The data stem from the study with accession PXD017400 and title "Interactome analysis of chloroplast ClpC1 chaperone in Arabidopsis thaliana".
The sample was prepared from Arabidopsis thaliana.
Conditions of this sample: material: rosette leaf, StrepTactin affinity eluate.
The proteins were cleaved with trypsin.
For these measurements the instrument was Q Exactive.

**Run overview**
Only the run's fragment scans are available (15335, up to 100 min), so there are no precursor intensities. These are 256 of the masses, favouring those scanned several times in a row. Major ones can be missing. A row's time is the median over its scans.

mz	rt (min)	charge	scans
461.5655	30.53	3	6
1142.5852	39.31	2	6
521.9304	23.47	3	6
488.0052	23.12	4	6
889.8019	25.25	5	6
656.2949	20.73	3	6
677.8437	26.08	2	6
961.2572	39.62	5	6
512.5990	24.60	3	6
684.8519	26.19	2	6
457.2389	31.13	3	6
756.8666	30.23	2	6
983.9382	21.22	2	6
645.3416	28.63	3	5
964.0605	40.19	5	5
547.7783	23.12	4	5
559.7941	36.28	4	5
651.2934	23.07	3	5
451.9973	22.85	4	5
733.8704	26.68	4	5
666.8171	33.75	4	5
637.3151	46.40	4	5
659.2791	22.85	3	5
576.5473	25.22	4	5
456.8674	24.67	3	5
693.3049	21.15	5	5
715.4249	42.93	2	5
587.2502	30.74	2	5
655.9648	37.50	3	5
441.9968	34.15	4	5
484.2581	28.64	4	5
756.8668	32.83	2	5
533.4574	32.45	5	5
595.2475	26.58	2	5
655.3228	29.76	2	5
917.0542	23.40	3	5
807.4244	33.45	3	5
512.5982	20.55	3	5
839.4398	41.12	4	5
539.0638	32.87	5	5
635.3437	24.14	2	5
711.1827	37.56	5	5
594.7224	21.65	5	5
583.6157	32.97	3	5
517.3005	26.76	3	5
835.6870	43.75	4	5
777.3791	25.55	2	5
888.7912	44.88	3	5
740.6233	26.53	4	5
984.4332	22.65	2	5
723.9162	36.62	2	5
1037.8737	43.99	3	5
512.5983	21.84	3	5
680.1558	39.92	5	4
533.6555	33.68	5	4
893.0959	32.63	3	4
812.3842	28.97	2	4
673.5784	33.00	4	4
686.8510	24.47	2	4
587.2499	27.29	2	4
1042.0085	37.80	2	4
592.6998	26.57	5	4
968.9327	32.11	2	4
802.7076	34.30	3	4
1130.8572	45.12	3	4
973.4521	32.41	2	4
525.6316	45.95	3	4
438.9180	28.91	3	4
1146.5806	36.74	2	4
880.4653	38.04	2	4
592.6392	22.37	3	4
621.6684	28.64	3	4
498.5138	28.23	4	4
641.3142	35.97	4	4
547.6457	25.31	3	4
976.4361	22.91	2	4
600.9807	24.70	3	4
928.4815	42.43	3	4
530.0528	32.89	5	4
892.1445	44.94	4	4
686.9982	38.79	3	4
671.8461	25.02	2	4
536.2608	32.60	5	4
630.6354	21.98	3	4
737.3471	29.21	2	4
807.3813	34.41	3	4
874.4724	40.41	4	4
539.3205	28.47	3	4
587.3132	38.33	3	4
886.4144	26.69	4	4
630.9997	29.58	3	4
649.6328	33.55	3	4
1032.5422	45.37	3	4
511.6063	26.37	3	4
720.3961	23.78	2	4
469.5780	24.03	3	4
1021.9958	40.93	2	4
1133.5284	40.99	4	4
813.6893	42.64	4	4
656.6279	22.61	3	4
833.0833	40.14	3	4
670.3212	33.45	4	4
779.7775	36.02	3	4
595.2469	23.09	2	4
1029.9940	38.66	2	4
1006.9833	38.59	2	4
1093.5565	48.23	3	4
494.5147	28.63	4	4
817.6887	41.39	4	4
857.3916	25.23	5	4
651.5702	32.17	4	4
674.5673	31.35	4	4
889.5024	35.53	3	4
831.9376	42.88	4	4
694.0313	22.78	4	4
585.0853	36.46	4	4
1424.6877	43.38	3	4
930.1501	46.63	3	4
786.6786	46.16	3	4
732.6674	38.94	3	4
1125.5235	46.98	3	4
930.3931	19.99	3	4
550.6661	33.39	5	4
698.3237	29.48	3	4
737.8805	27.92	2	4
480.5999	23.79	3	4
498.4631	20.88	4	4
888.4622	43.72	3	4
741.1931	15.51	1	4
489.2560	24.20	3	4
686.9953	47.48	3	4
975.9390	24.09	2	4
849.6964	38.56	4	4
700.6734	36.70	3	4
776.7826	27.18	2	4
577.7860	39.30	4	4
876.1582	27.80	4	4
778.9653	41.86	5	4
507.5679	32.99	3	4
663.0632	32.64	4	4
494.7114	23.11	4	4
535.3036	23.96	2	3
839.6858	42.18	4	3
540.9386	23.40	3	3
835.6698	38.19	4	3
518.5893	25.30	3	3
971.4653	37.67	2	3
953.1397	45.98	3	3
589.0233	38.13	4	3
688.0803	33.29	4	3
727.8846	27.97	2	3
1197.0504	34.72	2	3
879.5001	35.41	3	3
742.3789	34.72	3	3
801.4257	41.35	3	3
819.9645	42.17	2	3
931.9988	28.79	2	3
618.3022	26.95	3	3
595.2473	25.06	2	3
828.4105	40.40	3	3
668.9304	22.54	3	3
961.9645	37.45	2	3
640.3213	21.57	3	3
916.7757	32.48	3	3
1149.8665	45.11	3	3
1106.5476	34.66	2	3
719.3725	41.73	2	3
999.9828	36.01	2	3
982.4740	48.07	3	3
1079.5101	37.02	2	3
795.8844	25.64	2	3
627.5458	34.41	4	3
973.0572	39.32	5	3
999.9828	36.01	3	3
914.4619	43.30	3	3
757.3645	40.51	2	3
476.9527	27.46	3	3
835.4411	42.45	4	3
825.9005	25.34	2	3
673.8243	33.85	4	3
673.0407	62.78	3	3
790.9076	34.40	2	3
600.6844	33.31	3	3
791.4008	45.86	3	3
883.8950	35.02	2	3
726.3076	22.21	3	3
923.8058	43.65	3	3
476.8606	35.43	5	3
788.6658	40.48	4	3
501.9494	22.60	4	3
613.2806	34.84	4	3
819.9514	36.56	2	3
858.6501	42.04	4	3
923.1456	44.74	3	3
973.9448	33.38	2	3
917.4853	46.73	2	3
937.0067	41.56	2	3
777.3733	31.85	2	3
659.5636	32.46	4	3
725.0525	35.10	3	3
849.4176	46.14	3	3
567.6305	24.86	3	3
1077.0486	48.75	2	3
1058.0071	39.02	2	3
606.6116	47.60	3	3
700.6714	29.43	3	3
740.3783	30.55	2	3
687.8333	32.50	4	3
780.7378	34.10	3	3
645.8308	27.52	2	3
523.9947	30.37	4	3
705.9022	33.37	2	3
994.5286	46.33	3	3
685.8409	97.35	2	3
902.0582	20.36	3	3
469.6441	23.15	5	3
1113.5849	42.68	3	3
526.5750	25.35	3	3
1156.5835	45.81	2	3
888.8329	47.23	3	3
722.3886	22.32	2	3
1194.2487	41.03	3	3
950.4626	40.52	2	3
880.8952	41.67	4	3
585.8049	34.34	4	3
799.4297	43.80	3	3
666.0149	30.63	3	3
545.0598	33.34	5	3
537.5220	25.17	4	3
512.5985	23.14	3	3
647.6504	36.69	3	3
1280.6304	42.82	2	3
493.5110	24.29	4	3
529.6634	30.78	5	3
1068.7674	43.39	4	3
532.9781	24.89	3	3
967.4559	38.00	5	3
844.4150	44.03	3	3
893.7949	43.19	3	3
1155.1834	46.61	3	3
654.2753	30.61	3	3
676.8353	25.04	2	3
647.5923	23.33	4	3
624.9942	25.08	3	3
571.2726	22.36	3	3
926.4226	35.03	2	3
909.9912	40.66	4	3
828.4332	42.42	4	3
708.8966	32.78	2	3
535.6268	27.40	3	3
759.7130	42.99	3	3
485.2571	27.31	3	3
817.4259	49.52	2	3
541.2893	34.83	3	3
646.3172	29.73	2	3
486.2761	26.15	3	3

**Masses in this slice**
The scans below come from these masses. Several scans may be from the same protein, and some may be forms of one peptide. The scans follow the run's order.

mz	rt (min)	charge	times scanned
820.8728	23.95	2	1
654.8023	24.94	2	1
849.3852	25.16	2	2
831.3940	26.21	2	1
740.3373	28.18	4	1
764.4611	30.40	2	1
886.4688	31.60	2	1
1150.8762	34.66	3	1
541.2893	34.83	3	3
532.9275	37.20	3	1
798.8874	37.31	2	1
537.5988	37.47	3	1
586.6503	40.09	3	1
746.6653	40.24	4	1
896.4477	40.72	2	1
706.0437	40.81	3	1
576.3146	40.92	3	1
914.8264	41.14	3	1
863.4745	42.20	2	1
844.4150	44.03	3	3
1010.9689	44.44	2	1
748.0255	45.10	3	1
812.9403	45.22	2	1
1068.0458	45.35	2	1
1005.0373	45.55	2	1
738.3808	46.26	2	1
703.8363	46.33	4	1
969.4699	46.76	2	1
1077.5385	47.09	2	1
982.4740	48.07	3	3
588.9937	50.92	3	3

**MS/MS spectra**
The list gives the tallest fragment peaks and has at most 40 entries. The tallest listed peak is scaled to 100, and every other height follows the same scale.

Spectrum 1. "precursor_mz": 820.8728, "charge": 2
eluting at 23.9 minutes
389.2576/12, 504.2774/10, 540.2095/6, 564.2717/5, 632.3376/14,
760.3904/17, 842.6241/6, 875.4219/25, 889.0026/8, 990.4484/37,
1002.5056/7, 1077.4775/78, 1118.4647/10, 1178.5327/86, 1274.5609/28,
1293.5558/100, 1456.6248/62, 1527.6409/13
Peptide call: LAYDTSDDQQDITR, very strong, 99%
From: Ribulose bisphosphate carboxylase/oxygenase activase, chloroplastic (RCA, P10896)
Fragment ions:
389.2576/12 y3+, 504.2774/10 y4+, 540.2095/6 n/a, 564.2717/5 b5+, 632.3376/14 y5+,
760.3904/17 y6+, 842.6241/6 n/a, 875.4219/25 y7+, 889.0026/8 n/a, 990.4484/37 y8+,
1002.5056/7 n/a, 1077.4775/78 y9+, 1118.4647/10 n/a, 1178.5327/86 y10+, 1274.5609/28 n/a,
1293.5558/100 y11+, 1456.6248/62 y12+, 1527.6409/13 y13+

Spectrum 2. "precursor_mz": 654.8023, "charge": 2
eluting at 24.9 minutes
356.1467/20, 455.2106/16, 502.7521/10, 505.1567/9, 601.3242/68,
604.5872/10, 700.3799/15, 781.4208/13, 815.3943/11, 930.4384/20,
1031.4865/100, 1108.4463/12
Peptide call: NYTDDVPEEVK, strong, 90%
From: CDK5RAP1-like protein (At4g36390, Q8H0V1)
Fragment ions:
356.1467/20 int PEE, 455.2106/16 int VPEE, 502.7521/10 n/a, 505.1567/9 n/a, 601.3242/68 y5+,
604.5872/10 n/a, 700.3799/15 y6+, 781.4208/13 n/a, 815.3943/11 n/a, 930.4384/20 y8+,
1031.4865/100 y9+, 1108.4463/12 n/a

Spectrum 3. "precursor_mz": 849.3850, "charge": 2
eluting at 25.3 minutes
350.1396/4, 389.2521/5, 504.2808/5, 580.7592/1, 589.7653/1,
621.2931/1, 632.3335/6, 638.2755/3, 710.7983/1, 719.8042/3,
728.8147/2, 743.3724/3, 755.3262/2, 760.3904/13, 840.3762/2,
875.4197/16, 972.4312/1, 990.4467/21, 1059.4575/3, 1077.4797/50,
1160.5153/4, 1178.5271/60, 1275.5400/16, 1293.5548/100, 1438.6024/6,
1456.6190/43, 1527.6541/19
Relative to scan 1, this peptide measures about 57.02 Da heavier. The peaks in common include that scan's y6+, y7+, y8+, y9+, y10+, y11+, y12+ and y13+. Moved by the same mass: scan 1's b5+ to 621.2931 (b6+ here).
Peptide call: GLAYDTSDDQQDITR, very strong, 99%
From: Ribulose bisphosphate carboxylase/oxygenase activase, chloroplastic (RCA, P10896)
Fragment ions:
350.1396/4 n/a, 389.2521/5 y3+, 504.2808/5 y4+, 580.7592/1 y10-H2O++, 589.7653/1 y10++,
621.2931/1 b6+, 632.3335/6 y5+, 638.2755/3 y11-H2O++, 710.7983/1 n/a, 719.8042/3 y12-H2O++,
728.8147/2 y12++, 743.3724/3 y6-NH3+, 755.3262/2 y13-H2O++, 760.3904/13 y6+, 840.3762/2 precursor-H2O++,
875.4197/16 y7+, 972.4312/1 y8-H2O+, 990.4467/21 y8+, 1059.4575/3 y9-H2O+, 1077.4797/50 y9+,
1160.5153/4 y10-H2O+, 1178.5271/60 y10+, 1275.5400/16 y11-H2O+, 1293.5548/100 y11+, 1438.6024/6 y12-H2O+,
1456.6190/43 y12+, 1527.6541/19 y13+

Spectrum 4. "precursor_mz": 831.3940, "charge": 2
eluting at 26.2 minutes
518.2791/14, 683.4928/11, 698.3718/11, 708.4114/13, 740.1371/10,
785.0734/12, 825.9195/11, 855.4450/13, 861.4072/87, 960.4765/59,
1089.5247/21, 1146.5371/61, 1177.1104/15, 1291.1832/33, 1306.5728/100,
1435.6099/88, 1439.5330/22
Peptide call: LLEC[Carbamidomethyl]GEVSQQDIDR, strong, 90%
From: 2-oxoglutarate dehydrogenase, mitochondrial (At3g55410, F4IWV2)
Fragment ions:
518.2791/14 n/a, 683.4928/11 n/a, 698.3718/11 n/a, 708.4114/13 n/a, 740.1371/10 n/a,
785.0734/12 n/a, 825.9195/11 n/a, 855.4450/13 n/a, 861.4072/87 y7+, 960.4765/59 y8+,
1089.5247/21 y9+, 1146.5371/61 y10+, 1177.1104/15 n/a, 1291.1832/33 n/a, 1306.5728/100 y11+,
1435.6099/88 y12+, 1439.5330/22 n/a

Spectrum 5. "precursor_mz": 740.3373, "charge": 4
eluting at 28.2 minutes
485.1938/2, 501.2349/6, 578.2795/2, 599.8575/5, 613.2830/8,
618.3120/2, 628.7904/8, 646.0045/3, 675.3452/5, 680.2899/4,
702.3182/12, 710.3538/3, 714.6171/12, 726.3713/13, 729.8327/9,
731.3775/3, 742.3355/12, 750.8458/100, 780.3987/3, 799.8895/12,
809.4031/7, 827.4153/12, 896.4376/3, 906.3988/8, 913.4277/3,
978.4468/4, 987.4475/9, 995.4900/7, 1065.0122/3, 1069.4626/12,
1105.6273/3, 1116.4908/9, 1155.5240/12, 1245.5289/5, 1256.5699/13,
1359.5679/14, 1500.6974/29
Peptide call: KPEEEITC[Carbamidomethyl]EENVPFTC[Carbamidomethyl]SQTDRFNK, very strong, 99%
From: Myrosinase 2 (TGG2, Q9C5C2)
Fragment ions:
485.1938/2 n/a, 501.2349/6 n/a, 578.2795/2 n/a, 599.8575/5 n/a, 613.2830/8 b5+,
618.3120/2 n/a, 628.7904/8 y10++, 646.0045/3 n/a, 675.3452/5 n/a, 680.2899/4 b11++,
702.3182/12 y11++, 710.3538/3 n/a, 714.6171/12 n/a, 726.3713/13 b6+, 729.8327/9 b12++,
731.3775/3 n/a, 742.3355/12 y12-NH3++, 750.8458/100 y12++, 780.3987/3 y6+, 799.8895/12 n/a,
809.4031/7 b7-H2O+, 827.4153/12 b7+, 896.4376/3 n/a, 906.3988/8 n/a, 913.4277/3 n/a,
978.4468/4 n/a, 987.4475/9 b8+, 995.4900/7 y8+, 1065.0122/3 n/a, 1069.4626/12 n/a,
1105.6273/3 n/a, 1116.4908/9 b9+, 1155.5240/12 y9+, 1245.5289/5 b10+, 1256.5699/13 y10+,
1359.5679/14 b11+, 1500.6974/29 y12+

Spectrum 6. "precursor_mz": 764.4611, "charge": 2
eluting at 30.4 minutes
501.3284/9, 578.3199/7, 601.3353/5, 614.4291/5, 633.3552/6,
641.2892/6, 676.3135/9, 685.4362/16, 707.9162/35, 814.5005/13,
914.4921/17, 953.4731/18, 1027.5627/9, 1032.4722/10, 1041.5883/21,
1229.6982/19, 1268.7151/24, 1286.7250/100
Peptide call: LKGSTNLEAIQIIK, very strong, 99%
From: T-complex protein 1 subunit beta (CCT2, Q940P8)
Fragment ions:
501.3284/9 n/a, 578.3199/7 b11++, 601.3353/5 b6+, 614.4291/5 y5+, 633.3552/6 n/a,
641.2892/6 n/a, 676.3135/9 n/a, 685.4362/16 n/a, 707.9162/35 y13++, 814.5005/13 y7+,
914.4921/17 b9+, 953.4731/18 n/a, 1027.5627/9 b10+, 1032.4722/10 n/a, 1041.5883/21 n/a,
1229.6982/19 y11+, 1268.7151/24 b12+, 1286.7250/100 y12+

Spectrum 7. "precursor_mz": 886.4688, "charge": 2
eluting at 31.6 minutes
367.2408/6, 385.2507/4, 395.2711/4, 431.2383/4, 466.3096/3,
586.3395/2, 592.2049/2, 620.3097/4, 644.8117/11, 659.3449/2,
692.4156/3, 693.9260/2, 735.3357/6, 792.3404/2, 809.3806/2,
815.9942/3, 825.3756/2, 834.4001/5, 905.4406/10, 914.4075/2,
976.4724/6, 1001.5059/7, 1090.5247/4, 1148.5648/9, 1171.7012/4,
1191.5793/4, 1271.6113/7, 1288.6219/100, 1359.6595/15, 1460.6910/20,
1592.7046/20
Peptide call: VLVTAPTNAAVDNMVEK, very strong, 99%
From: Helicase ATP-binding domain-containing protein (AXX17_At5g33380, A0A178UJD5)
Fragment ions:
367.2408/6 n/a, 385.2507/4 n/a, 395.2711/4 b4-H2O+, 431.2383/4 n/a, 466.3096/3 b5-H2O+,
586.3395/2 n/a, 592.2049/2 n/a, 620.3097/4 y5+, 644.8117/11 y12++, 659.3449/2 n/a,
692.4156/3 n/a, 693.9260/2 n/a, 735.3357/6 y6+, 792.3404/2 n/a, 809.3806/2 n/a,
815.9942/3 n/a, 825.3756/2 n/a, 834.4001/5 y7+, 905.4406/10 y8+, 914.4075/2 n/a,
976.4724/6 y9+, 1001.5059/7 n/a, 1090.5247/4 y10+, 1148.5648/9 n/a, 1171.7012/4 n/a,
1191.5793/4 y11+, 1271.6113/7 y12-NH3+, 1288.6219/100 y12+, 1359.6595/15 y13+, 1460.6910/20 y14+,
1592.7046/20 n/a

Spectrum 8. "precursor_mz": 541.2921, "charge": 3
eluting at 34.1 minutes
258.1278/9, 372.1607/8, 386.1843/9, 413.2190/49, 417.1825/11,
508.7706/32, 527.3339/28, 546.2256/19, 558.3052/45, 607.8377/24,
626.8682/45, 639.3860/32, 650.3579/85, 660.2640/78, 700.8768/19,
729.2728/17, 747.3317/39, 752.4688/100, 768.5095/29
Peptide call: C[Carbamidomethyl]E[Methyl]LENPIILIHEK, moderate, 80%; or C[Carbamidomethyl]ELE[Methyl]NPIILIHEK, very weak, 10%
From: Chaperonin CPN60-like 2, mitochondrial (At3g13860, Q93ZM7)
Fragment ions, assuming the first:
258.1278/9 n/a, 372.1607/8 n/a, 386.1843/9 n/a, 413.2190/49 y3+, 417.1825/11 b3+,
508.7706/32 n/a, 527.3339/28 n/a, 546.2256/19 b4+, 558.3052/45 n/a, 607.8377/24 n/a,
626.8682/45 n/a, 639.3860/32 y5+, 650.3579/85 n/a, 660.2640/78 b5+, 700.8768/19 n/a,
729.2728/17 n/a, 747.3317/39 n/a, 752.4688/100 y6+, 768.5095/29 n/a

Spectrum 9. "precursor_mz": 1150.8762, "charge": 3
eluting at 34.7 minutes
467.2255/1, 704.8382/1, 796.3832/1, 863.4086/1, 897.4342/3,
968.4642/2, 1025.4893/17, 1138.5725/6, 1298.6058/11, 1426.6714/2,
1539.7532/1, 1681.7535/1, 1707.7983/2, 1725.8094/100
Peptide call: [Acetyl]-MTSNLGADHLVSGLTGEMTM[Oxidation]QVARDNAMKDAK, very weak, 20%; or [Acetyl]-MTSNLGADHLVSGLTGEMTMQVARDNAM[Oxidation]KDAK, very weak, 20%; or [Acetyl]-MTSNLGADHLVSGLTGEM[Oxidation]TMQVARDNAMKDAK, very weak, 15%; or none of these, weak, 45%
From: Clp R domain-containing protein (AN1_LOCUS18113, A0A654FP88), if the peptide is right
Fragment ions, assuming the first:
467.2255/1 n/a, 704.8382/1 n/a, 796.3832/1 n/a, 863.4086/1 b17++, 897.4342/3 n/a,
968.4642/2 n/a, 1025.4893/17 n/a, 1138.5725/6 n/a, 1298.6058/11 n/a, 1426.6714/2 n/a,
1539.7532/1 b15+, 1681.7535/1 n/a, 1707.7983/2 b17-H2O+, 1725.8094/100 b17+

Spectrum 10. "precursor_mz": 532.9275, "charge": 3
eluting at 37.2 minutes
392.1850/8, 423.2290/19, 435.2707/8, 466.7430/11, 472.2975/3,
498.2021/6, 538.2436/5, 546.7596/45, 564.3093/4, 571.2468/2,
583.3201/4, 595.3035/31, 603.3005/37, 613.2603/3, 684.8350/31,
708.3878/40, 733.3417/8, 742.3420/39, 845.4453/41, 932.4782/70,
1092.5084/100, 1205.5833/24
Peptide call: IDYLC[Carbamidomethyl]SHLC[Carbamidomethyl]FLR, very strong, 99%
From: Myrosinase 2 (TGG2, Q9C5C2)
Fragment ions:
392.1850/8 b3+, 423.2290/19 y6++, 435.2707/8 y3+, 466.7430/11 y7++, 472.2975/3 n/a,
498.2021/6 n/a, 538.2436/5 y8-NH3++, 546.7596/45 y8++, 564.3093/4 n/a, 571.2468/2 n/a,
583.3201/4 n/a, 595.3035/31 y4+, 603.3005/37 y9++, 613.2603/3 n/a, 684.8350/31 y10++,
708.3878/40 y5+, 733.3417/8 y11-H2O++, 742.3420/39 y11++, 845.4453/41 y6+, 932.4782/70 y7+,
1092.5084/100 y8+, 1205.5833/24 y9+

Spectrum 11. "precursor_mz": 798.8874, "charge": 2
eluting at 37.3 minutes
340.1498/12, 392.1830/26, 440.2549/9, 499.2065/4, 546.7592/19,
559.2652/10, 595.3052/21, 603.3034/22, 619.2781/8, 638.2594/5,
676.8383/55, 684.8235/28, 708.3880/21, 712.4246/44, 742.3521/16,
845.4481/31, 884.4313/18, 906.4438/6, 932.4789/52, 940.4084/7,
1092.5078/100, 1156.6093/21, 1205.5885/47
The same neutral mass as scan 10, in a different charge state and at about the same time. Recurring here: scan 10's y6+, y7+, y8+, y8++, y9+, y9++, y10++ and y11++.
Peptide call: IDYLC[Carbamidomethyl]SHLC[Carbamidomethyl]FLR, very strong, 99%
From: Myrosinase 2 (TGG2, Q9C5C2)
Fragment ions:
340.1498/12 n/a, 392.1830/26 b3+, 440.2549/9 n/a, 499.2065/4 n/a, 546.7592/19 y8++,
559.2652/10 n/a, 595.3052/21 y4+, 603.3034/22 y9++, 619.2781/8 n/a, 638.2594/5 n/a,
676.8383/55 n/a, 684.8235/28 y10++, 708.3880/21 y5+, 712.4246/44 n/a, 742.3521/16 y11++,
845.4481/31 y6+, 884.4313/18 n/a, 906.4438/6 n/a, 932.4789/52 y7+, 940.4084/7 n/a,
1092.5078/100 y8+, 1156.6093/21 n/a, 1205.5885/47 y9+

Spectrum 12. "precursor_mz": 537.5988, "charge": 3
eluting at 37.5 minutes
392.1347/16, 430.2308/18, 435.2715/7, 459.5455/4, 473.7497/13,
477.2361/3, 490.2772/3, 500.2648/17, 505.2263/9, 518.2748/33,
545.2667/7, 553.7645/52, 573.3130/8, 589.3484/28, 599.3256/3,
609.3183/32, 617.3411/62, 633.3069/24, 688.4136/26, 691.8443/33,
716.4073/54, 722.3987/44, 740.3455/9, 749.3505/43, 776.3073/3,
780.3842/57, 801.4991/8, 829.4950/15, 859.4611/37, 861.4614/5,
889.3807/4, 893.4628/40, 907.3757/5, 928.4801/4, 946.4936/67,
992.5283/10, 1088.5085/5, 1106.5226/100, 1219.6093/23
Compared with scan 10, the neutral mass is about 14.01 Da heavier. Recurring here: scan 10's y3+. Moved by the same mass, divided by the ion's charge: scan 10's y4+ to 609.3183, y5+ to 722.3987, y6+ to 859.4611, y6++ to 430.2308, y7+ to 946.4936.
Peptide call: IDYLC[Carbamidomethyl]SHLC[Propionamide]FLR, strong, 90%
From: Myrosinase 2 (TGG2, Q9C5C2)
Fragment ions:
392.1347/16 n/a, 430.2308/18 y6++, 435.2715/7 y3+, 459.5455/4 n/a, 473.7497/13 y7++,
477.2361/3 n/a, 490.2772/3 n/a, 500.2648/17 n/a, 505.2263/9 n/a, 518.2748/33 n/a,
545.2667/7 n/a, 553.7645/52 y8++, 573.3130/8 n/a, 589.3484/28 n/a, 599.3256/3 n/a,
609.3183/32 y4+, 617.3411/62 n/a, 633.3069/24 n/a, 688.4136/26 n/a, 691.8443/33 y10++,
716.4073/54 n/a, 722.3987/44 y5+, 740.3455/9 y11-H2O++, 749.3505/43 y11++, 776.3073/3 n/a,
780.3842/57 n/a, 801.4991/8 n/a, 829.4950/15 n/a, 859.4611/37 y6+, 861.4614/5 n/a,
889.3807/4 b7+, 893.4628/40 n/a, 907.3757/5 n/a, 928.4801/4 y7-H2O+, 946.4936/67 y7+,
992.5283/10 n/a, 1088.5085/5 y8-H2O+, 1106.5226/100 y8+, 1219.6093/23 y9+

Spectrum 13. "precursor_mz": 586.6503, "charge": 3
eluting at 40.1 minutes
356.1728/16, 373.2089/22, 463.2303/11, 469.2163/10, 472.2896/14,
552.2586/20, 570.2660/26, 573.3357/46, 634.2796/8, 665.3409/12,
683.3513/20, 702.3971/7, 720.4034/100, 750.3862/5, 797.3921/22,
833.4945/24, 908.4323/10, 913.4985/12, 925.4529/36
Peptide call: HW[Dioxidation]ITINQLFTVPTR, strong, 85%; or none of these, very weak, 15%
From: Myrosinase 2 (TGG2, Q9C5C2)
Fragment ions:
356.1728/16 n/a, 373.2089/22 n/a, 463.2303/11 b7++, 469.2163/10 b3+, 472.2896/14 y4+,
552.2586/20 b4-H2O+, 570.2660/26 b4+, 573.3357/46 y5+, 634.2796/8 n/a, 665.3409/12 b5-H2O+,
683.3513/20 b5+, 702.3971/7 y6-H2O+, 720.4034/100 y6+, 750.3862/5 n/a, 797.3921/22 b6+,
833.4945/24 y7+, 908.4323/10 b7-NH3+, 913.4985/12 n/a, 925.4529/36 b7+

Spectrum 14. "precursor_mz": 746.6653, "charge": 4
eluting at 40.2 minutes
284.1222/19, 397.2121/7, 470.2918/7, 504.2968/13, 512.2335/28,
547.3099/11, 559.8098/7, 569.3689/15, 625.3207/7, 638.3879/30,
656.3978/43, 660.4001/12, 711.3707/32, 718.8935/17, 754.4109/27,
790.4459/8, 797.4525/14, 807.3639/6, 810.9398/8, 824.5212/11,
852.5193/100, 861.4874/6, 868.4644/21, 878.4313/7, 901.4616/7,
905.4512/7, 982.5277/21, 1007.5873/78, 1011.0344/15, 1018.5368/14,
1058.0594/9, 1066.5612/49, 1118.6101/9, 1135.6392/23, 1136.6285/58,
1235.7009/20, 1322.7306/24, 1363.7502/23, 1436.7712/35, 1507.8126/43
Peptide call: KLEVVSPVPADIDIANSVEPLHISEIAK, very strong, 99%
From: Formate--tetrahydrofolate ligase (THFS, Q9SPK5)
Fragment ions:
284.1222/19 int PAD, 397.2121/7 n/a, 470.2918/7 b4+, 504.2968/13 y9++, 512.2335/28 int PADID,
547.3099/11 y5+, 559.8098/7 b11-NH3++, 569.3689/15 b5+, 625.3207/7 int PADIDI, 638.3879/30 b6-H2O+,
656.3978/43 b6+, 660.4001/12 y6+, 711.3707/32 y20+++, 718.8935/17 y13++, 754.4109/27 y14++,
790.4459/8 n/a, 797.4525/14 y7+, 807.3639/6 n/a, 810.9398/8 y15++, 824.5212/11 a8+,
852.5193/100 b8+, 861.4874/6 n/a, 868.4644/21 y16++, 878.4313/7 n/a, 901.4616/7 n/a,
905.4512/7 n/a, 982.5277/21 y18++, 1007.5873/78 y9+, 1011.0344/15 n/a, 1018.5368/14 n/a,
1058.0594/9 y20-NH3++, 1066.5612/49 y20++, 1118.6101/9 b11-NH3+, 1135.6392/23 b11+, 1136.6285/58 y10+,
1235.7009/20 y11+, 1322.7306/24 y12+, 1363.7502/23 b13+, 1436.7712/35 y13+, 1507.8126/43 y14+

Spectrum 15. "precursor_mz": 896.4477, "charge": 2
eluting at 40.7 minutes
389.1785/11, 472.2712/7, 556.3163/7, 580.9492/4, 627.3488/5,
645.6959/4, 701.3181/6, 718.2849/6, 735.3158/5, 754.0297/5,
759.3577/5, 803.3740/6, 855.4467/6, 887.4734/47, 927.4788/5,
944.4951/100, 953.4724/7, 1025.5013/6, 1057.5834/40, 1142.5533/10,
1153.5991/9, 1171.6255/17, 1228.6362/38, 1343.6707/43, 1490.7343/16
Peptide call: LGMFDGNLGPYANLGPR, very strong, 99%
From: Beta-D-xylosidase 1 (BXL1, Q9FGY1)
Fragment ions:
389.1785/11 n/a, 472.2712/7 n/a, 556.3163/7 y5+, 580.9492/4 n/a, 627.3488/5 y6+,
645.6959/4 n/a, 701.3181/6 n/a, 718.2849/6 b7-NH3+, 735.3158/5 b7+, 754.0297/5 n/a,
759.3577/5 n/a, 803.3740/6 n/a, 855.4467/6 n/a, 887.4734/47 y8+, 927.4788/5 y9-NH3+,
944.4951/100 y9+, 953.4724/7 n/a, 1025.5013/6 n/a, 1057.5834/40 y10+, 1142.5533/10 n/a,
1153.5991/9 n/a, 1171.6255/17 y11+, 1228.6362/38 y12+, 1343.6707/43 y13+, 1490.7343/16 y14+

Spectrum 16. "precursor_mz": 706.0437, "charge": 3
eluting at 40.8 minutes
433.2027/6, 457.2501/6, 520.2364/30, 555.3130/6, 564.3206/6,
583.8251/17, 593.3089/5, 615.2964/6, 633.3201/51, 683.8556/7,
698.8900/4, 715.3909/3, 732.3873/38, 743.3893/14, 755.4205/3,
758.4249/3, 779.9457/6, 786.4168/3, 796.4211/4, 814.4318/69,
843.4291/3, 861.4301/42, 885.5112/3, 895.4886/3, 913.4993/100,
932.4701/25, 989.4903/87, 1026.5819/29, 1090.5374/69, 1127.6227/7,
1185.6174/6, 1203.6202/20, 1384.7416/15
Peptide call: KASLDDLAVLTGAEVISEER, very strong, 99%
From: Chaperonin CPN60-like 2, mitochondrial (At3g13860, Q93ZM7)
Fragment ions:
433.2027/6 y3+, 457.2501/6 b9++, 520.2364/30 y4+, 555.3130/6 b11-H2O++, 564.3206/6 b11++,
583.8251/17 b12-H2O++, 593.3089/5 y11-H2O++, 615.2964/6 n/a, 633.3201/51 y5+, 683.8556/7 n/a,
698.8900/4 n/a, 715.3909/3 n/a, 732.3873/38 y6+, 743.3893/14 b7+, 755.4205/3 n/a,
758.4249/3 n/a, 779.9457/6 n/a, 786.4168/3 n/a, 796.4211/4 b8-H2O+, 814.4318/69 b8+,
843.4291/3 y7-H2O+, 861.4301/42 y7+, 885.5112/3 n/a, 895.4886/3 b9-H2O+, 913.4993/100 b9+,
932.4701/25 y8+, 989.4903/87 y9+, 1026.5819/29 b10+, 1090.5374/69 y10+, 1127.6227/7 b11+,
1185.6174/6 y11-H2O+, 1203.6202/20 y11+, 1384.7416/15 b14+

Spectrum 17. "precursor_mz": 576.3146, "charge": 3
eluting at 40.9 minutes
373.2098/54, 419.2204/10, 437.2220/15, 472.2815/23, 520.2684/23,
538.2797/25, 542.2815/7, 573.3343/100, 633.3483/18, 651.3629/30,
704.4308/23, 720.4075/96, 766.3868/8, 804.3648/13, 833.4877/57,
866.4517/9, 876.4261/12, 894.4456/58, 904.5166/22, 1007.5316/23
Compared with scan 13, the neutral mass is about 31.01 Da lighter. Recurring here: that scan's y4+, y5+, y6+ and y7+. Moved by the same mass: that scan's b6+ to 766.3868, b7+ to 894.4456.
Peptide call: HWITIN[Deamidated]QLFTVPTR, very strong, 98%
From: Myrosinase 2 (TGG2, Q9C5C2)
Fragment ions:
373.2098/54 n/a, 419.2204/10 b3-H2O+, 437.2220/15 b3+, 472.2815/23 y4+, 520.2684/23 b4-H2O+,
538.2797/25 b4+, 542.2815/7 n/a, 573.3343/100 y5+, 633.3483/18 b5-H2O+, 651.3629/30 b5+,
704.4308/23 n/a, 720.4075/96 y6+, 766.3868/8 b6+, 804.3648/13 n/a, 833.4877/57 y7+,
866.4517/9 a7+, 876.4261/12 b7-H2O+, 894.4456/58 b7+, 904.5166/22 n/a, 1007.5316/23 b8+

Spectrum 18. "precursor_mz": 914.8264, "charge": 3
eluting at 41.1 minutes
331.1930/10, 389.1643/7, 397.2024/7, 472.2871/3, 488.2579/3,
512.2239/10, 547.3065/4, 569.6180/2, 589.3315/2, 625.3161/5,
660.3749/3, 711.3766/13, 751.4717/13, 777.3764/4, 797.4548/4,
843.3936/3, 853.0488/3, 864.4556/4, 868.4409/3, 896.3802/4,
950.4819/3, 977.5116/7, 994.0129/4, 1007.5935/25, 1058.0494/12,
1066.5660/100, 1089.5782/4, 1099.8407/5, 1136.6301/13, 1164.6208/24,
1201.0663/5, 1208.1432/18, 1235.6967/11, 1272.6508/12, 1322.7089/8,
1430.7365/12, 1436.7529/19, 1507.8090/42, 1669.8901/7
Relative to scan 14, the neutral mass is about 241.17 Da lighter. Recurring here: scan 14's y7+, y9+, y10+, y11+, y12+, y13+, y14+ and y20++.
Peptide call: EVVSPVPADIDIANSVEPLHISEIAK, strong, 90%
From: Formate--tetrahydrofolate ligase (THFS, Q9SPK5)
Fragment ions:
331.1930/10 n/a, 389.1643/7 n/a, 397.2024/7 b4-H2O+, 472.2871/3 n/a, 488.2579/3 n/a,
512.2239/10 n/a, 547.3065/4 y5+, 569.6180/2 n/a, 589.3315/2 n/a, 625.3161/5 int PADIDI,
660.3749/3 n/a, 711.3766/13 n/a, 751.4717/13 n/a, 777.3764/4 n/a, 797.4548/4 y7+,
843.3936/3 n/a, 853.0488/3 n/a, 864.4556/4 n/a, 868.4409/3 n/a, 896.3802/4 n/a,
950.4819/3 n/a, 977.5116/7 n/a, 994.0129/4 n/a, 1007.5935/25 y9+, 1058.0494/12 y20-NH3++,
1066.5660/100 y20++, 1089.5782/4 b21-H2O++, 1099.8407/5 n/a, 1136.6301/13 y10+, 1164.6208/24 y22++,
1201.0663/5 n/a, 1208.1432/18 y23++, 1235.6967/11 y11+, 1272.6508/12 n/a, 1322.7089/8 y12+,
1430.7365/12 n/a, 1436.7529/19 y13+, 1507.8090/42 y14+, 1669.8901/7 n/a

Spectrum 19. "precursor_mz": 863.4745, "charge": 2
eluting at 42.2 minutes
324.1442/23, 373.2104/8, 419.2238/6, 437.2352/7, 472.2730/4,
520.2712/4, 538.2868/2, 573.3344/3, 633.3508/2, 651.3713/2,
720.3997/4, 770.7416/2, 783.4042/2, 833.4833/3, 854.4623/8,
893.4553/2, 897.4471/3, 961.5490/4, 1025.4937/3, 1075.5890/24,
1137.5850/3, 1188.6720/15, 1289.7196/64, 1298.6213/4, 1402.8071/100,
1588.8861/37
Relative to scan 17, the neutral mass is about 0.99 Da lighter. The peaks in common include scan 17's b4+, b5+, y5+, y6+ and y7+. Moved by the same mass: that scan's b7+ to 893.4553.
Peptide call: HWITINQLFTVPTR, very strong, 99%
From: Myrosinase 2 (TGG2, Q9C5C2)
Fragment ions:
324.1442/23 b2+, 373.2104/8 n/a, 419.2238/6 b3-H2O+, 437.2352/7 b3+, 472.2730/4 y8-H2O++,
520.2712/4 b4-H2O+, 538.2868/2 b4+, 573.3344/3 y5+, 633.3508/2 b5-H2O+, 651.3713/2 b5+,
720.3997/4 y6+, 770.7416/2 n/a, 783.4042/2 n/a, 833.4833/3 y7+, 854.4623/8 precursor-H2O++,
893.4553/2 b7+, 897.4471/3 n/a, 961.5490/4 y8+, 1025.4937/3 n/a, 1075.5890/24 y9+,
1137.5850/3 n/a, 1188.6720/15 y10+, 1289.7196/64 y11+, 1298.6213/4 n/a, 1402.8071/100 y12+,
1588.8861/37 y13+

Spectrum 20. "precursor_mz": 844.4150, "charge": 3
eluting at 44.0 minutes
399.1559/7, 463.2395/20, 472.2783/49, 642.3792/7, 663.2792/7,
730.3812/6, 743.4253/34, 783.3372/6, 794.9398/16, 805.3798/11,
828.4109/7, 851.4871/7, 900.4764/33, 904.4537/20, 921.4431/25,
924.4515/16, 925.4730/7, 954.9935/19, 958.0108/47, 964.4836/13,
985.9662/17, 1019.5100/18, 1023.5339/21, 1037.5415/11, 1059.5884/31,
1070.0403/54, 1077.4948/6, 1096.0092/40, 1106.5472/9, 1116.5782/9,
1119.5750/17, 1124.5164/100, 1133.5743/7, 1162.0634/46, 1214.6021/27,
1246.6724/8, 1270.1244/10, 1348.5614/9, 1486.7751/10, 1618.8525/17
Peptide call: LGIGGYEWW[Dioxidation]SEALHGISDVGPGAK, very weak, 30%; or LGIGGYEW[Dioxidation]WSEALHGISDVGPGAK, very weak, 5%; or none of these, moderate, 65%
From: Beta-D-xylosidase 1 (BXL1, Q9FGY1), if the peptide is right
Fragment ions, assuming the first:
399.1559/7 n/a, 463.2395/20 n/a, 472.2783/49 n/a, 642.3792/7 n/a, 663.2792/7 n/a,
730.3812/6 y8+, 743.4253/34 n/a, 783.3372/6 n/a, 794.9398/16 n/a, 805.3798/11 n/a,
828.4109/7 y16++, 851.4871/7 n/a, 900.4764/33 y10+, 904.4537/20 n/a, 921.4431/25 y17++,
924.4515/16 n/a, 925.4730/7 n/a, 954.9935/19 n/a, 958.0108/47 n/a, 964.4836/13 n/a,
985.9662/17 y18++, 1019.5100/18 y11-H2O+, 1023.5339/21 n/a, 1037.5415/11 y11+, 1059.5884/31 n/a,
1070.0403/54 n/a, 1077.4948/6 n/a, 1096.0092/40 y20++, 1106.5472/9 n/a, 1116.5782/9 n/a,
1119.5750/17 n/a, 1124.5164/100 y21++, 1133.5743/7 y12-NH3+, 1162.0634/46 n/a, 1214.6021/27 n/a,
1246.6724/8 n/a, 1270.1244/10 n/a, 1348.5614/9 n/a, 1486.7751/10 n/a, 1618.8525/17 n/a

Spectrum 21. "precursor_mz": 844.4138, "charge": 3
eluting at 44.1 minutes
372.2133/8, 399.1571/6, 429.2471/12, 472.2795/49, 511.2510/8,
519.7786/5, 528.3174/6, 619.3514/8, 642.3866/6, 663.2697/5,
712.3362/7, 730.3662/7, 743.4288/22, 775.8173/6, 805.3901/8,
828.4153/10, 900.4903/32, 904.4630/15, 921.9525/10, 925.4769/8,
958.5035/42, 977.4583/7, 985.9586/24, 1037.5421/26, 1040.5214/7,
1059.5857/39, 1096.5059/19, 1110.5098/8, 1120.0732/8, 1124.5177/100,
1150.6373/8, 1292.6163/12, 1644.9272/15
Peptide call: LGIGGYEWW[Dioxidation]SEALHGISDVGPGAK, very weak, 30%; or LGIGGYEW[Dioxidation]WSEALHGISDVGPGAK, very weak, 10%; or none of these, weak, 60%
From: Beta-D-xylosidase 1 (BXL1, Q9FGY1), if the peptide is right
Fragment ions, assuming the first:
372.2133/8 n/a, 399.1571/6 n/a, 429.2471/12 y5+, 472.2795/49 n/a, 511.2510/8 n/a,
519.7786/5 n/a, 528.3174/6 y6+, 619.3514/8 n/a, 642.3866/6 n/a, 663.2697/5 n/a,
712.3362/7 n/a, 730.3662/7 y8+, 743.4288/22 n/a, 775.8173/6 n/a, 805.3901/8 n/a,
828.4153/10 y16++, 900.4903/32 y10+, 904.4630/15 n/a, 921.9525/10 n/a, 925.4769/8 n/a,
958.5035/42 n/a, 977.4583/7 y18-NH3++, 985.9586/24 y18++, 1037.5421/26 y11+, 1040.5214/7 n/a,
1059.5857/39 n/a, 1096.5059/19 n/a, 1110.5098/8 n/a, 1120.0732/8 n/a, 1124.5177/100 y21++,
1150.6373/8 y12+, 1292.6163/12 n/a, 1644.9272/15 n/a

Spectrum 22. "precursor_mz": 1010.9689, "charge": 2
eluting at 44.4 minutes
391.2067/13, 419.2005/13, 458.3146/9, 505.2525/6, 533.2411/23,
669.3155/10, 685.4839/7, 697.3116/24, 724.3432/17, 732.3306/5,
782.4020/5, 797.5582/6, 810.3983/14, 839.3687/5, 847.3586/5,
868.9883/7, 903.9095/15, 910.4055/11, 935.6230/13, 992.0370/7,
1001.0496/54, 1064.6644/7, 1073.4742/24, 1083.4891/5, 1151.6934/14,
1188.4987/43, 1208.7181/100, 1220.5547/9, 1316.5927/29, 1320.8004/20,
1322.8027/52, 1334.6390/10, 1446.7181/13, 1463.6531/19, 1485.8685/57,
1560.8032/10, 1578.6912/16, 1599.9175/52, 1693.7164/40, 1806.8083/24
Peptide call: TIIDDFKDYADLC[Carbamidomethyl]FER, very strong, 99%
From: Myrosinase 2 (TGG2, Q9C5C2)
Fragment ions:
391.2067/13 n/a, 419.2005/13 n/a, 458.3146/9 n/a, 505.2525/6 n/a, 533.2411/23 n/a,
669.3155/10 n/a, 685.4839/7 n/a, 697.3116/24 n/a, 724.3432/17 y5+, 732.3306/5 y11++,
782.4020/5 n/a, 797.5582/6 n/a, 810.3983/14 n/a, 839.3687/5 y6+, 847.3586/5 y13++,
868.9883/7 n/a, 903.9095/15 y14++, 910.4055/11 y7+, 935.6230/13 n/a, 992.0370/7 n/a,
1001.0496/54 n/a, 1064.6644/7 n/a, 1073.4742/24 y8+, 1083.4891/5 n/a, 1151.6934/14 n/a,
1188.4987/43 y9+, 1208.7181/100 n/a, 1220.5547/9 n/a, 1316.5927/29 y10+, 1320.8004/20 n/a,
1322.8027/52 n/a, 1334.6390/10 n/a, 1446.7181/13 n/a, 1463.6531/19 y11+, 1485.8685/57 n/a,
1560.8032/10 n/a, 1578.6912/16 y12+, 1599.9175/52 n/a, 1693.7164/40 y13+, 1806.8083/24 y14+

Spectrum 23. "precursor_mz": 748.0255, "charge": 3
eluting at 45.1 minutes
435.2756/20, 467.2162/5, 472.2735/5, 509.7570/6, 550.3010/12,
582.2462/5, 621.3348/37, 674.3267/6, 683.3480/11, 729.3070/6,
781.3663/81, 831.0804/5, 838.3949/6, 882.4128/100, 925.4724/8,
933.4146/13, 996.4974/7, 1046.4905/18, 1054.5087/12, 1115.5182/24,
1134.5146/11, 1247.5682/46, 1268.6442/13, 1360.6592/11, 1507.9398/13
Peptide call: GFFEVTHDISNLTC[Carbamidomethyl]ADFLR, strong, 90%
From: Catalase-3 (CAT3, Q42547) (or a close relative)
Fragment ions:
435.2756/20 y3+, 467.2162/5 b8++, 472.2735/5 n/a, 509.7570/6 n/a, 550.3010/12 y4+,
582.2462/5 n/a, 621.3348/37 y5+, 674.3267/6 n/a, 683.3480/11 n/a, 729.3070/6 n/a,
781.3663/81 y6+, 831.0804/5 n/a, 838.3949/6 n/a, 882.4128/100 y7+, 925.4724/8 n/a,
933.4146/13 b8+, 996.4974/7 n/a, 1046.4905/18 b9+, 1054.5087/12 n/a, 1115.5182/24 b10-H2O+,
1134.5146/11 n/a, 1247.5682/46 b11+, 1268.6442/13 n/a, 1360.6592/11 b12+, 1507.9398/13 n/a

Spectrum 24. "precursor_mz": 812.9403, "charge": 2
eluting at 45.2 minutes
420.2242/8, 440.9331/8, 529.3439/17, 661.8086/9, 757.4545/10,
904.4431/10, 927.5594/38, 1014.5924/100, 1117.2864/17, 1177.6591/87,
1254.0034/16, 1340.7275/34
Peptide call: GINYYSGLIDGLIAR, strong, 90%
From: Myrosinase 2 (TGG2, Q9C5C2)
Fragment ions:
420.2242/8 n/a, 440.9331/8 n/a, 529.3439/17 y5+, 661.8086/9 n/a, 757.4545/10 y7+,
904.4431/10 n/a, 927.5594/38 y9+, 1014.5924/100 y10+, 1117.2864/17 n/a, 1177.6591/87 y11+,
1254.0034/16 n/a, 1340.7275/34 y12+

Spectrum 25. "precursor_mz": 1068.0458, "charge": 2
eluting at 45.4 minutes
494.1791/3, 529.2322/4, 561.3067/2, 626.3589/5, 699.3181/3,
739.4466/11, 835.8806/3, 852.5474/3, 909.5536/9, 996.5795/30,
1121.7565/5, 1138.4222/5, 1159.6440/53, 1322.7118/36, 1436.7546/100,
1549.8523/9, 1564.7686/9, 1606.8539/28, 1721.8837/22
Peptide call: GINEDGINYYSGLID[Dehydrated]GLIAR, moderate, 80%; or none of these, very weak, 20%
From: Myrosinase 2 (TGG2, Q9C5C2), if the peptide is right
Fragment ions:
494.1791/3 n/a, 529.2322/4 b5+, 561.3067/2 n/a, 626.3589/5 y6+, 699.3181/3 n/a,
739.4466/11 y7+, 835.8806/3 n/a, 852.5474/3 n/a, 909.5536/9 y9+, 996.5795/30 y10+,
1121.7565/5 n/a, 1138.4222/5 n/a, 1159.6440/53 y11+, 1322.7118/36 y12+, 1436.7546/100 y13+,
1549.8523/9 y14+, 1564.7686/9 n/a, 1606.8539/28 y15+, 1721.8837/22 y16+

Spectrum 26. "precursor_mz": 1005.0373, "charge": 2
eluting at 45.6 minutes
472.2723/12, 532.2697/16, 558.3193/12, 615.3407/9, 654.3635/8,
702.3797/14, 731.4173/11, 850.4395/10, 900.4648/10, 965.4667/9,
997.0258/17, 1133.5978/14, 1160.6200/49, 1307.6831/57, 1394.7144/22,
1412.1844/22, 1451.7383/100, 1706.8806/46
Peptide call: not identified

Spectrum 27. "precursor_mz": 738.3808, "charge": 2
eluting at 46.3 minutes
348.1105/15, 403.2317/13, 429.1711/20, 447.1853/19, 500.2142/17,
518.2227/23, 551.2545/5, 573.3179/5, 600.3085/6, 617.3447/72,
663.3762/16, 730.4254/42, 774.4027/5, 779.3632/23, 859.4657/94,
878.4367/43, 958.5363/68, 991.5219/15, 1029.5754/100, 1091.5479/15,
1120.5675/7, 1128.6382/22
Peptide call: no confident match
Part of the spectrum fits: LGEHNIDVLEGNEQFINAAK (3+), giving y4+ at 403.2317 | b5+ at 551.2545 | b7+ at 779.3632 | b8+ at 878.4367 | b9+ at 991.5219 | y10+ at 1091.5479 | b10+ at 1120.5675

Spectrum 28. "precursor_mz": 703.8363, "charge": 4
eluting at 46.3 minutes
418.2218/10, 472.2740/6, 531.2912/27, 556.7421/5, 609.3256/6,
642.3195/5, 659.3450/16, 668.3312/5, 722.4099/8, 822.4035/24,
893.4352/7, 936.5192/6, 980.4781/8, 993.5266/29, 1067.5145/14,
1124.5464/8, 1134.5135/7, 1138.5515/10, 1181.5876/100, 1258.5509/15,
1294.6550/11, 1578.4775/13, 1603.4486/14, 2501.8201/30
Peptide call: FNKQDFESDFIFGVASSAYQIEGGR, strong, 90%
From: Myrosinase 2 (TGG2, Q9C5C2)
Fragment ions:
418.2218/10 n/a, 472.2740/6 n/a, 531.2912/27 y5+, 556.7421/5 n/a, 609.3256/6 n/a,
642.3195/5 y6-NH3+, 659.3450/16 y6+, 668.3312/5 n/a, 722.4099/8 n/a, 822.4035/24 y7+,
893.4352/7 y8+, 936.5192/6 n/a, 980.4781/8 y9+, 993.5266/29 n/a, 1067.5145/14 y10+,
1124.5464/8 n/a, 1134.5135/7 n/a, 1138.5515/10 y11+, 1181.5876/100 n/a, 1258.5509/15 b10+,
1294.6550/11 y13+, 1578.4775/13 n/a, 1603.4486/14 n/a, 2501.8201/30 n/a

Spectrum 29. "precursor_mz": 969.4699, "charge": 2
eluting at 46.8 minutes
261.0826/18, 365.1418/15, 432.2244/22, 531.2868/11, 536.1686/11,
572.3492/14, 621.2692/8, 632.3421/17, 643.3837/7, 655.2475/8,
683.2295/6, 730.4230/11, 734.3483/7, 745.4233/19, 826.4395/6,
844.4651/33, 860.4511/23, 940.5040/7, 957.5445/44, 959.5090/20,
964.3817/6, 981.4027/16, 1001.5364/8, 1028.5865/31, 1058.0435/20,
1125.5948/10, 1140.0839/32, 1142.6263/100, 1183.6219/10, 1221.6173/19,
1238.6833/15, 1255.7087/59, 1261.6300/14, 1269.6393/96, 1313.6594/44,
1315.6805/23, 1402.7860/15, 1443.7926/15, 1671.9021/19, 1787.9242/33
Peptide call: SDDW[Dioxidation]FLNALNSAGLLNR, strong, 85%; or none of these, very weak, 15%
From: PB1 domain-containing protein (AN1_LOCUS7164, A0A654EQW2)
Fragment ions:
261.0826/18 n/a, 365.1418/15 n/a, 432.2244/22 n/a, 531.2868/11 n/a, 536.1686/11 b4+,
572.3492/14 y5+, 621.2692/8 n/a, 632.3421/17 n/a, 643.3837/7 y6+, 655.2475/8 n/a,
683.2295/6 b5+, 730.4230/11 y7+, 734.3483/7 n/a, 745.4233/19 n/a, 826.4395/6 y8-H2O+,
844.4651/33 y8+, 860.4511/23 n/a, 940.5040/7 y9-NH3+, 957.5445/44 y9+, 959.5090/20 n/a,
964.3817/6 b8-NH3+, 981.4027/16 b8+, 1001.5364/8 n/a, 1028.5865/31 y10+, 1058.0435/20 n/a,
1125.5948/10 y11-NH3+, 1140.0839/32 n/a, 1142.6263/100 y11+, 1183.6219/10 n/a, 1221.6173/19 n/a,
1238.6833/15 y12-NH3+, 1255.7087/59 y12+, 1261.6300/14 n/a, 1269.6393/96 n/a, 1313.6594/44 n/a,
1315.6805/23 n/a, 1402.7860/15 y13+, 1443.7926/15 n/a, 1671.9021/19 n/a, 1787.9242/33 n/a

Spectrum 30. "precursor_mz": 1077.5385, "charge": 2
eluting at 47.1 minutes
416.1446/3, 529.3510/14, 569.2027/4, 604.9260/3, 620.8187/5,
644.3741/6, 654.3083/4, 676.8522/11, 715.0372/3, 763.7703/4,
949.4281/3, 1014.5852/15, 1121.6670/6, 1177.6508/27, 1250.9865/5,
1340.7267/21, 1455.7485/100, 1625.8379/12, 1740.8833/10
Compared with scan 24, the neutral mass is about 529.20 Da heavier. Recurring here: that scan's y5+, y10+, y11+ and y12+.
Peptide call: GINEDGIN[Deamidated]YYSGLIDGLIAR, strong, 90%
From: Myrosinase 2 (TGG2, Q9C5C2)
Fragment ions:
416.1446/3 int NEDG, 529.3510/14 y5+, 569.2027/4 n/a, 604.9260/3 n/a, 620.8187/5 n/a,
644.3741/6 y6+, 654.3083/4 n/a, 676.8522/11 n/a, 715.0372/3 n/a, 763.7703/4 n/a,
949.4281/3 n/a, 1014.5852/15 y10+, 1121.6670/6 n/a, 1177.6508/27 y11+, 1250.9865/5 n/a,
1340.7267/21 y12+, 1455.7485/100 y13+, 1625.8379/12 y15+, 1740.8833/10 y16+

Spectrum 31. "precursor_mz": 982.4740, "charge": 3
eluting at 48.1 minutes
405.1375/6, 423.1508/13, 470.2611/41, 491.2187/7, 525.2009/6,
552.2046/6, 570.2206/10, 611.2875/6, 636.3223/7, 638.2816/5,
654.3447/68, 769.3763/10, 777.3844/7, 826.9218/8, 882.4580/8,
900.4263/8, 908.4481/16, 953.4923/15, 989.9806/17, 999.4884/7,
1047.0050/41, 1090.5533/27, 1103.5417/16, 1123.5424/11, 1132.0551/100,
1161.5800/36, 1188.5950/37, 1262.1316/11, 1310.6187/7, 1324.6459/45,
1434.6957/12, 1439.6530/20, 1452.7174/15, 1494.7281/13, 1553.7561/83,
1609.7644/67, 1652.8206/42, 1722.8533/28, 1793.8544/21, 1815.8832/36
Peptide call: GSYDFLGLNYYVTQYAHALDPSPPEK, very strong, 99%
From: Myrosinase 2 (TGG2, Q9C5C2)
Fragment ions:
405.1375/6 b4-H2O+, 423.1508/13 b4+, 470.2611/41 y4+, 491.2187/7 n/a, 525.2009/6 n/a,
552.2046/6 b5-H2O+, 570.2206/10 b5+, 611.2875/6 n/a, 636.3223/7 n/a, 638.2816/5 n/a,
654.3447/68 y6+, 769.3763/10 y7+, 777.3844/7 y14++, 826.9218/8 y15++, 882.4580/8 y8+,
900.4263/8 n/a, 908.4481/16 y16++, 953.4923/15 y9+, 989.9806/17 y17++, 999.4884/7 n/a,
1047.0050/41 y18++, 1090.5533/27 y10+, 1103.5417/16 y19++, 1123.5424/11 y20-NH3++, 1132.0551/100 y20++,
1161.5800/36 y11+, 1188.5950/37 y21++, 1262.1316/11 y22++, 1310.6187/7 n/a, 1324.6459/45 y12+,
1434.6957/12 y13-H2O+, 1439.6530/20 n/a, 1452.7174/15 y13+, 1494.7281/13 n/a, 1553.7561/83 y14+,
1609.7644/67 n/a, 1652.8206/42 y15+, 1722.8533/28 n/a, 1793.8544/21 n/a, 1815.8832/36 y16+

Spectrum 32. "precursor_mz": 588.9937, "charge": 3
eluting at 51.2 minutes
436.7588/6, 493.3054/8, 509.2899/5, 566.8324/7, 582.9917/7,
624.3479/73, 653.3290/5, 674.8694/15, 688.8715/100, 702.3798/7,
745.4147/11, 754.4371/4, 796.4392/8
Peptide call: RRPYTVVLFDEIEK, weak, 55%; or RRPYSVILFDEIEK, very weak, 25%; or none of these, very weak, 20%
From: Chaperone protein ClpC1, chloroplastic (CLPC1, Q9FI56), if the peptide is right
Fragment ions, assuming the first:
436.7588/6 b7++, 493.3054/8 b8++, 509.2899/5 n/a, 566.8324/7 b9++, 582.9917/7 precursor-H2O+++,
624.3479/73 b10++, 653.3290/5 n/a, 674.8694/15 n/a, 688.8715/100 b11++, 702.3798/7 n/a,
745.4147/11 b12++, 754.4371/4 n/a, 796.4392/8 n/a

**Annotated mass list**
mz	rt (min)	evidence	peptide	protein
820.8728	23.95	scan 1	LAYDTSDDQQDITR	RCA
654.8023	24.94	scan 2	NYTDDVPEEVK	At4g36390
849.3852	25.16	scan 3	GLAYDTSDDQQDITR	RCA
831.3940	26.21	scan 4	LLEC[Carbamidomethyl]GEVSQQDIDR	2-oxoglutarate dehydrogenase, mitochondrial (F4IWV2)
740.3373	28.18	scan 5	KPEEEITC[Carbamidomethyl]EENVPFTC[Carbamidomethyl]SQTDRFNK	TGG2
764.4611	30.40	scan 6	LKGSTNLEAIQIIK	CCT2
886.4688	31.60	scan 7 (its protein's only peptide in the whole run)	VLVTAPTNAAVDNMVEK	Helicase ATP-binding domain-containing protein (A0A178UJD5) (rests on one peptide)
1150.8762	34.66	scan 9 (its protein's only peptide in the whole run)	[Acetyl]-MTSNLGADHLVSGLTGEMTM[Oxidation]QVARDNAMKDAK (only a guess)	Clp R domain-containing protein (A0A654FP88), if the peptide is right (rests on one peptide)
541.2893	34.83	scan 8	C[Carbamidomethyl]E[Methyl]LENPIILIHEK (site uncertain)	At3g13860
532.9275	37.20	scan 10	IDYLC[Carbamidomethyl]SHLC[Carbamidomethyl]FLR	TGG2
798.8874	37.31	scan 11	IDYLC[Carbamidomethyl]SHLC[Carbamidomethyl]FLR	TGG2
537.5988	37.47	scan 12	IDYLC[Carbamidomethyl]SHLC[Propionamide]FLR	TGG2
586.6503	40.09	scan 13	HW[Dioxidation]ITINQLFTVPTR	TGG2
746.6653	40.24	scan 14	KLEVVSPVPADIDIANSVEPLHISEIAK	THFS
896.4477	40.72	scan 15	LGMFDGNLGPYANLGPR	BXL1
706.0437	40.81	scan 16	KASLDDLAVLTGAEVISEER	At3g13860
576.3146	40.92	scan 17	HWITIN[Deamidated]QLFTVPTR	TGG2
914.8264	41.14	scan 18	EVVSPVPADIDIANSVEPLHISEIAK	THFS
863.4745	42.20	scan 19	HWITINQLFTVPTR	TGG2
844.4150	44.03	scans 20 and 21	LGIGGYEWW[Dioxidation]SEALHGISDVGPGAK (only a guess)	BXL1, if the peptide is right
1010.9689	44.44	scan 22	TIIDDFKDYADLC[Carbamidomethyl]FER	TGG2
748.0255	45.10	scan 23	GFFEVTHDISNLTC[Carbamidomethyl]ADFLR	CAT3 (or a close relative)
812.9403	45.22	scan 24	GINYYSGLIDGLIAR	TGG2
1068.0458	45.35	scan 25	GINEDGINYYSGLID[Dehydrated]GLIAR (uncertain)	TGG2, if the peptide is right
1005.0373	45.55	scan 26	unlabelled	-
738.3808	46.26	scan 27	unlabelled	-
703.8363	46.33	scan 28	FNKQDFESDFIFGVASSAYQIEGGR	TGG2
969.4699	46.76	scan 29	SDDW[Dioxidation]FLNALNSAGLLNR	PB1 domain-containing protein (A0A654EQW2)
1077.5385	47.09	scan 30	GINEDGIN[Deamidated]YYSGLIDGLIAR	TGG2
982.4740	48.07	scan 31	GSYDFLGLNYYVTQYAHALDPSPPEK	TGG2
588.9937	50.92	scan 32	RRPYTVVLFDEIEK (uncertain)	CLPC1, if the peptide is right

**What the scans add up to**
- Scans 1 and 3: 2 peptides of Ribulose bisphosphate carboxylase/oxygenase activase, chloroplastic (RCA, P10896). These scans cover residues 73-87 of its 474 residues.
- Scans 5, 10, 11, 12, 13, 17, 19, 22, 24, 28, 30 and 31: 8 peptides of Myrosinase 2 (TGG2, Q9C5C2). These scans cover residues 29-74, 142-161, 189-204, 211-224, 349-374 and 452-463 of its 547 residues. Scan 25 may belong here too.
- Scans 8 and 16: 2 peptides of Chaperonin CPN60-like 2, mitochondrial (At3g13860, Q93ZM7). These scans cover residues 243-255 and 316-335 of its 572 residues.
- Scans 14 and 18: 2 peptides of Formate--tetrahydrofolate ligase (THFS, Q9SPK5). These scans cover residues 7-34 of its 634 residues.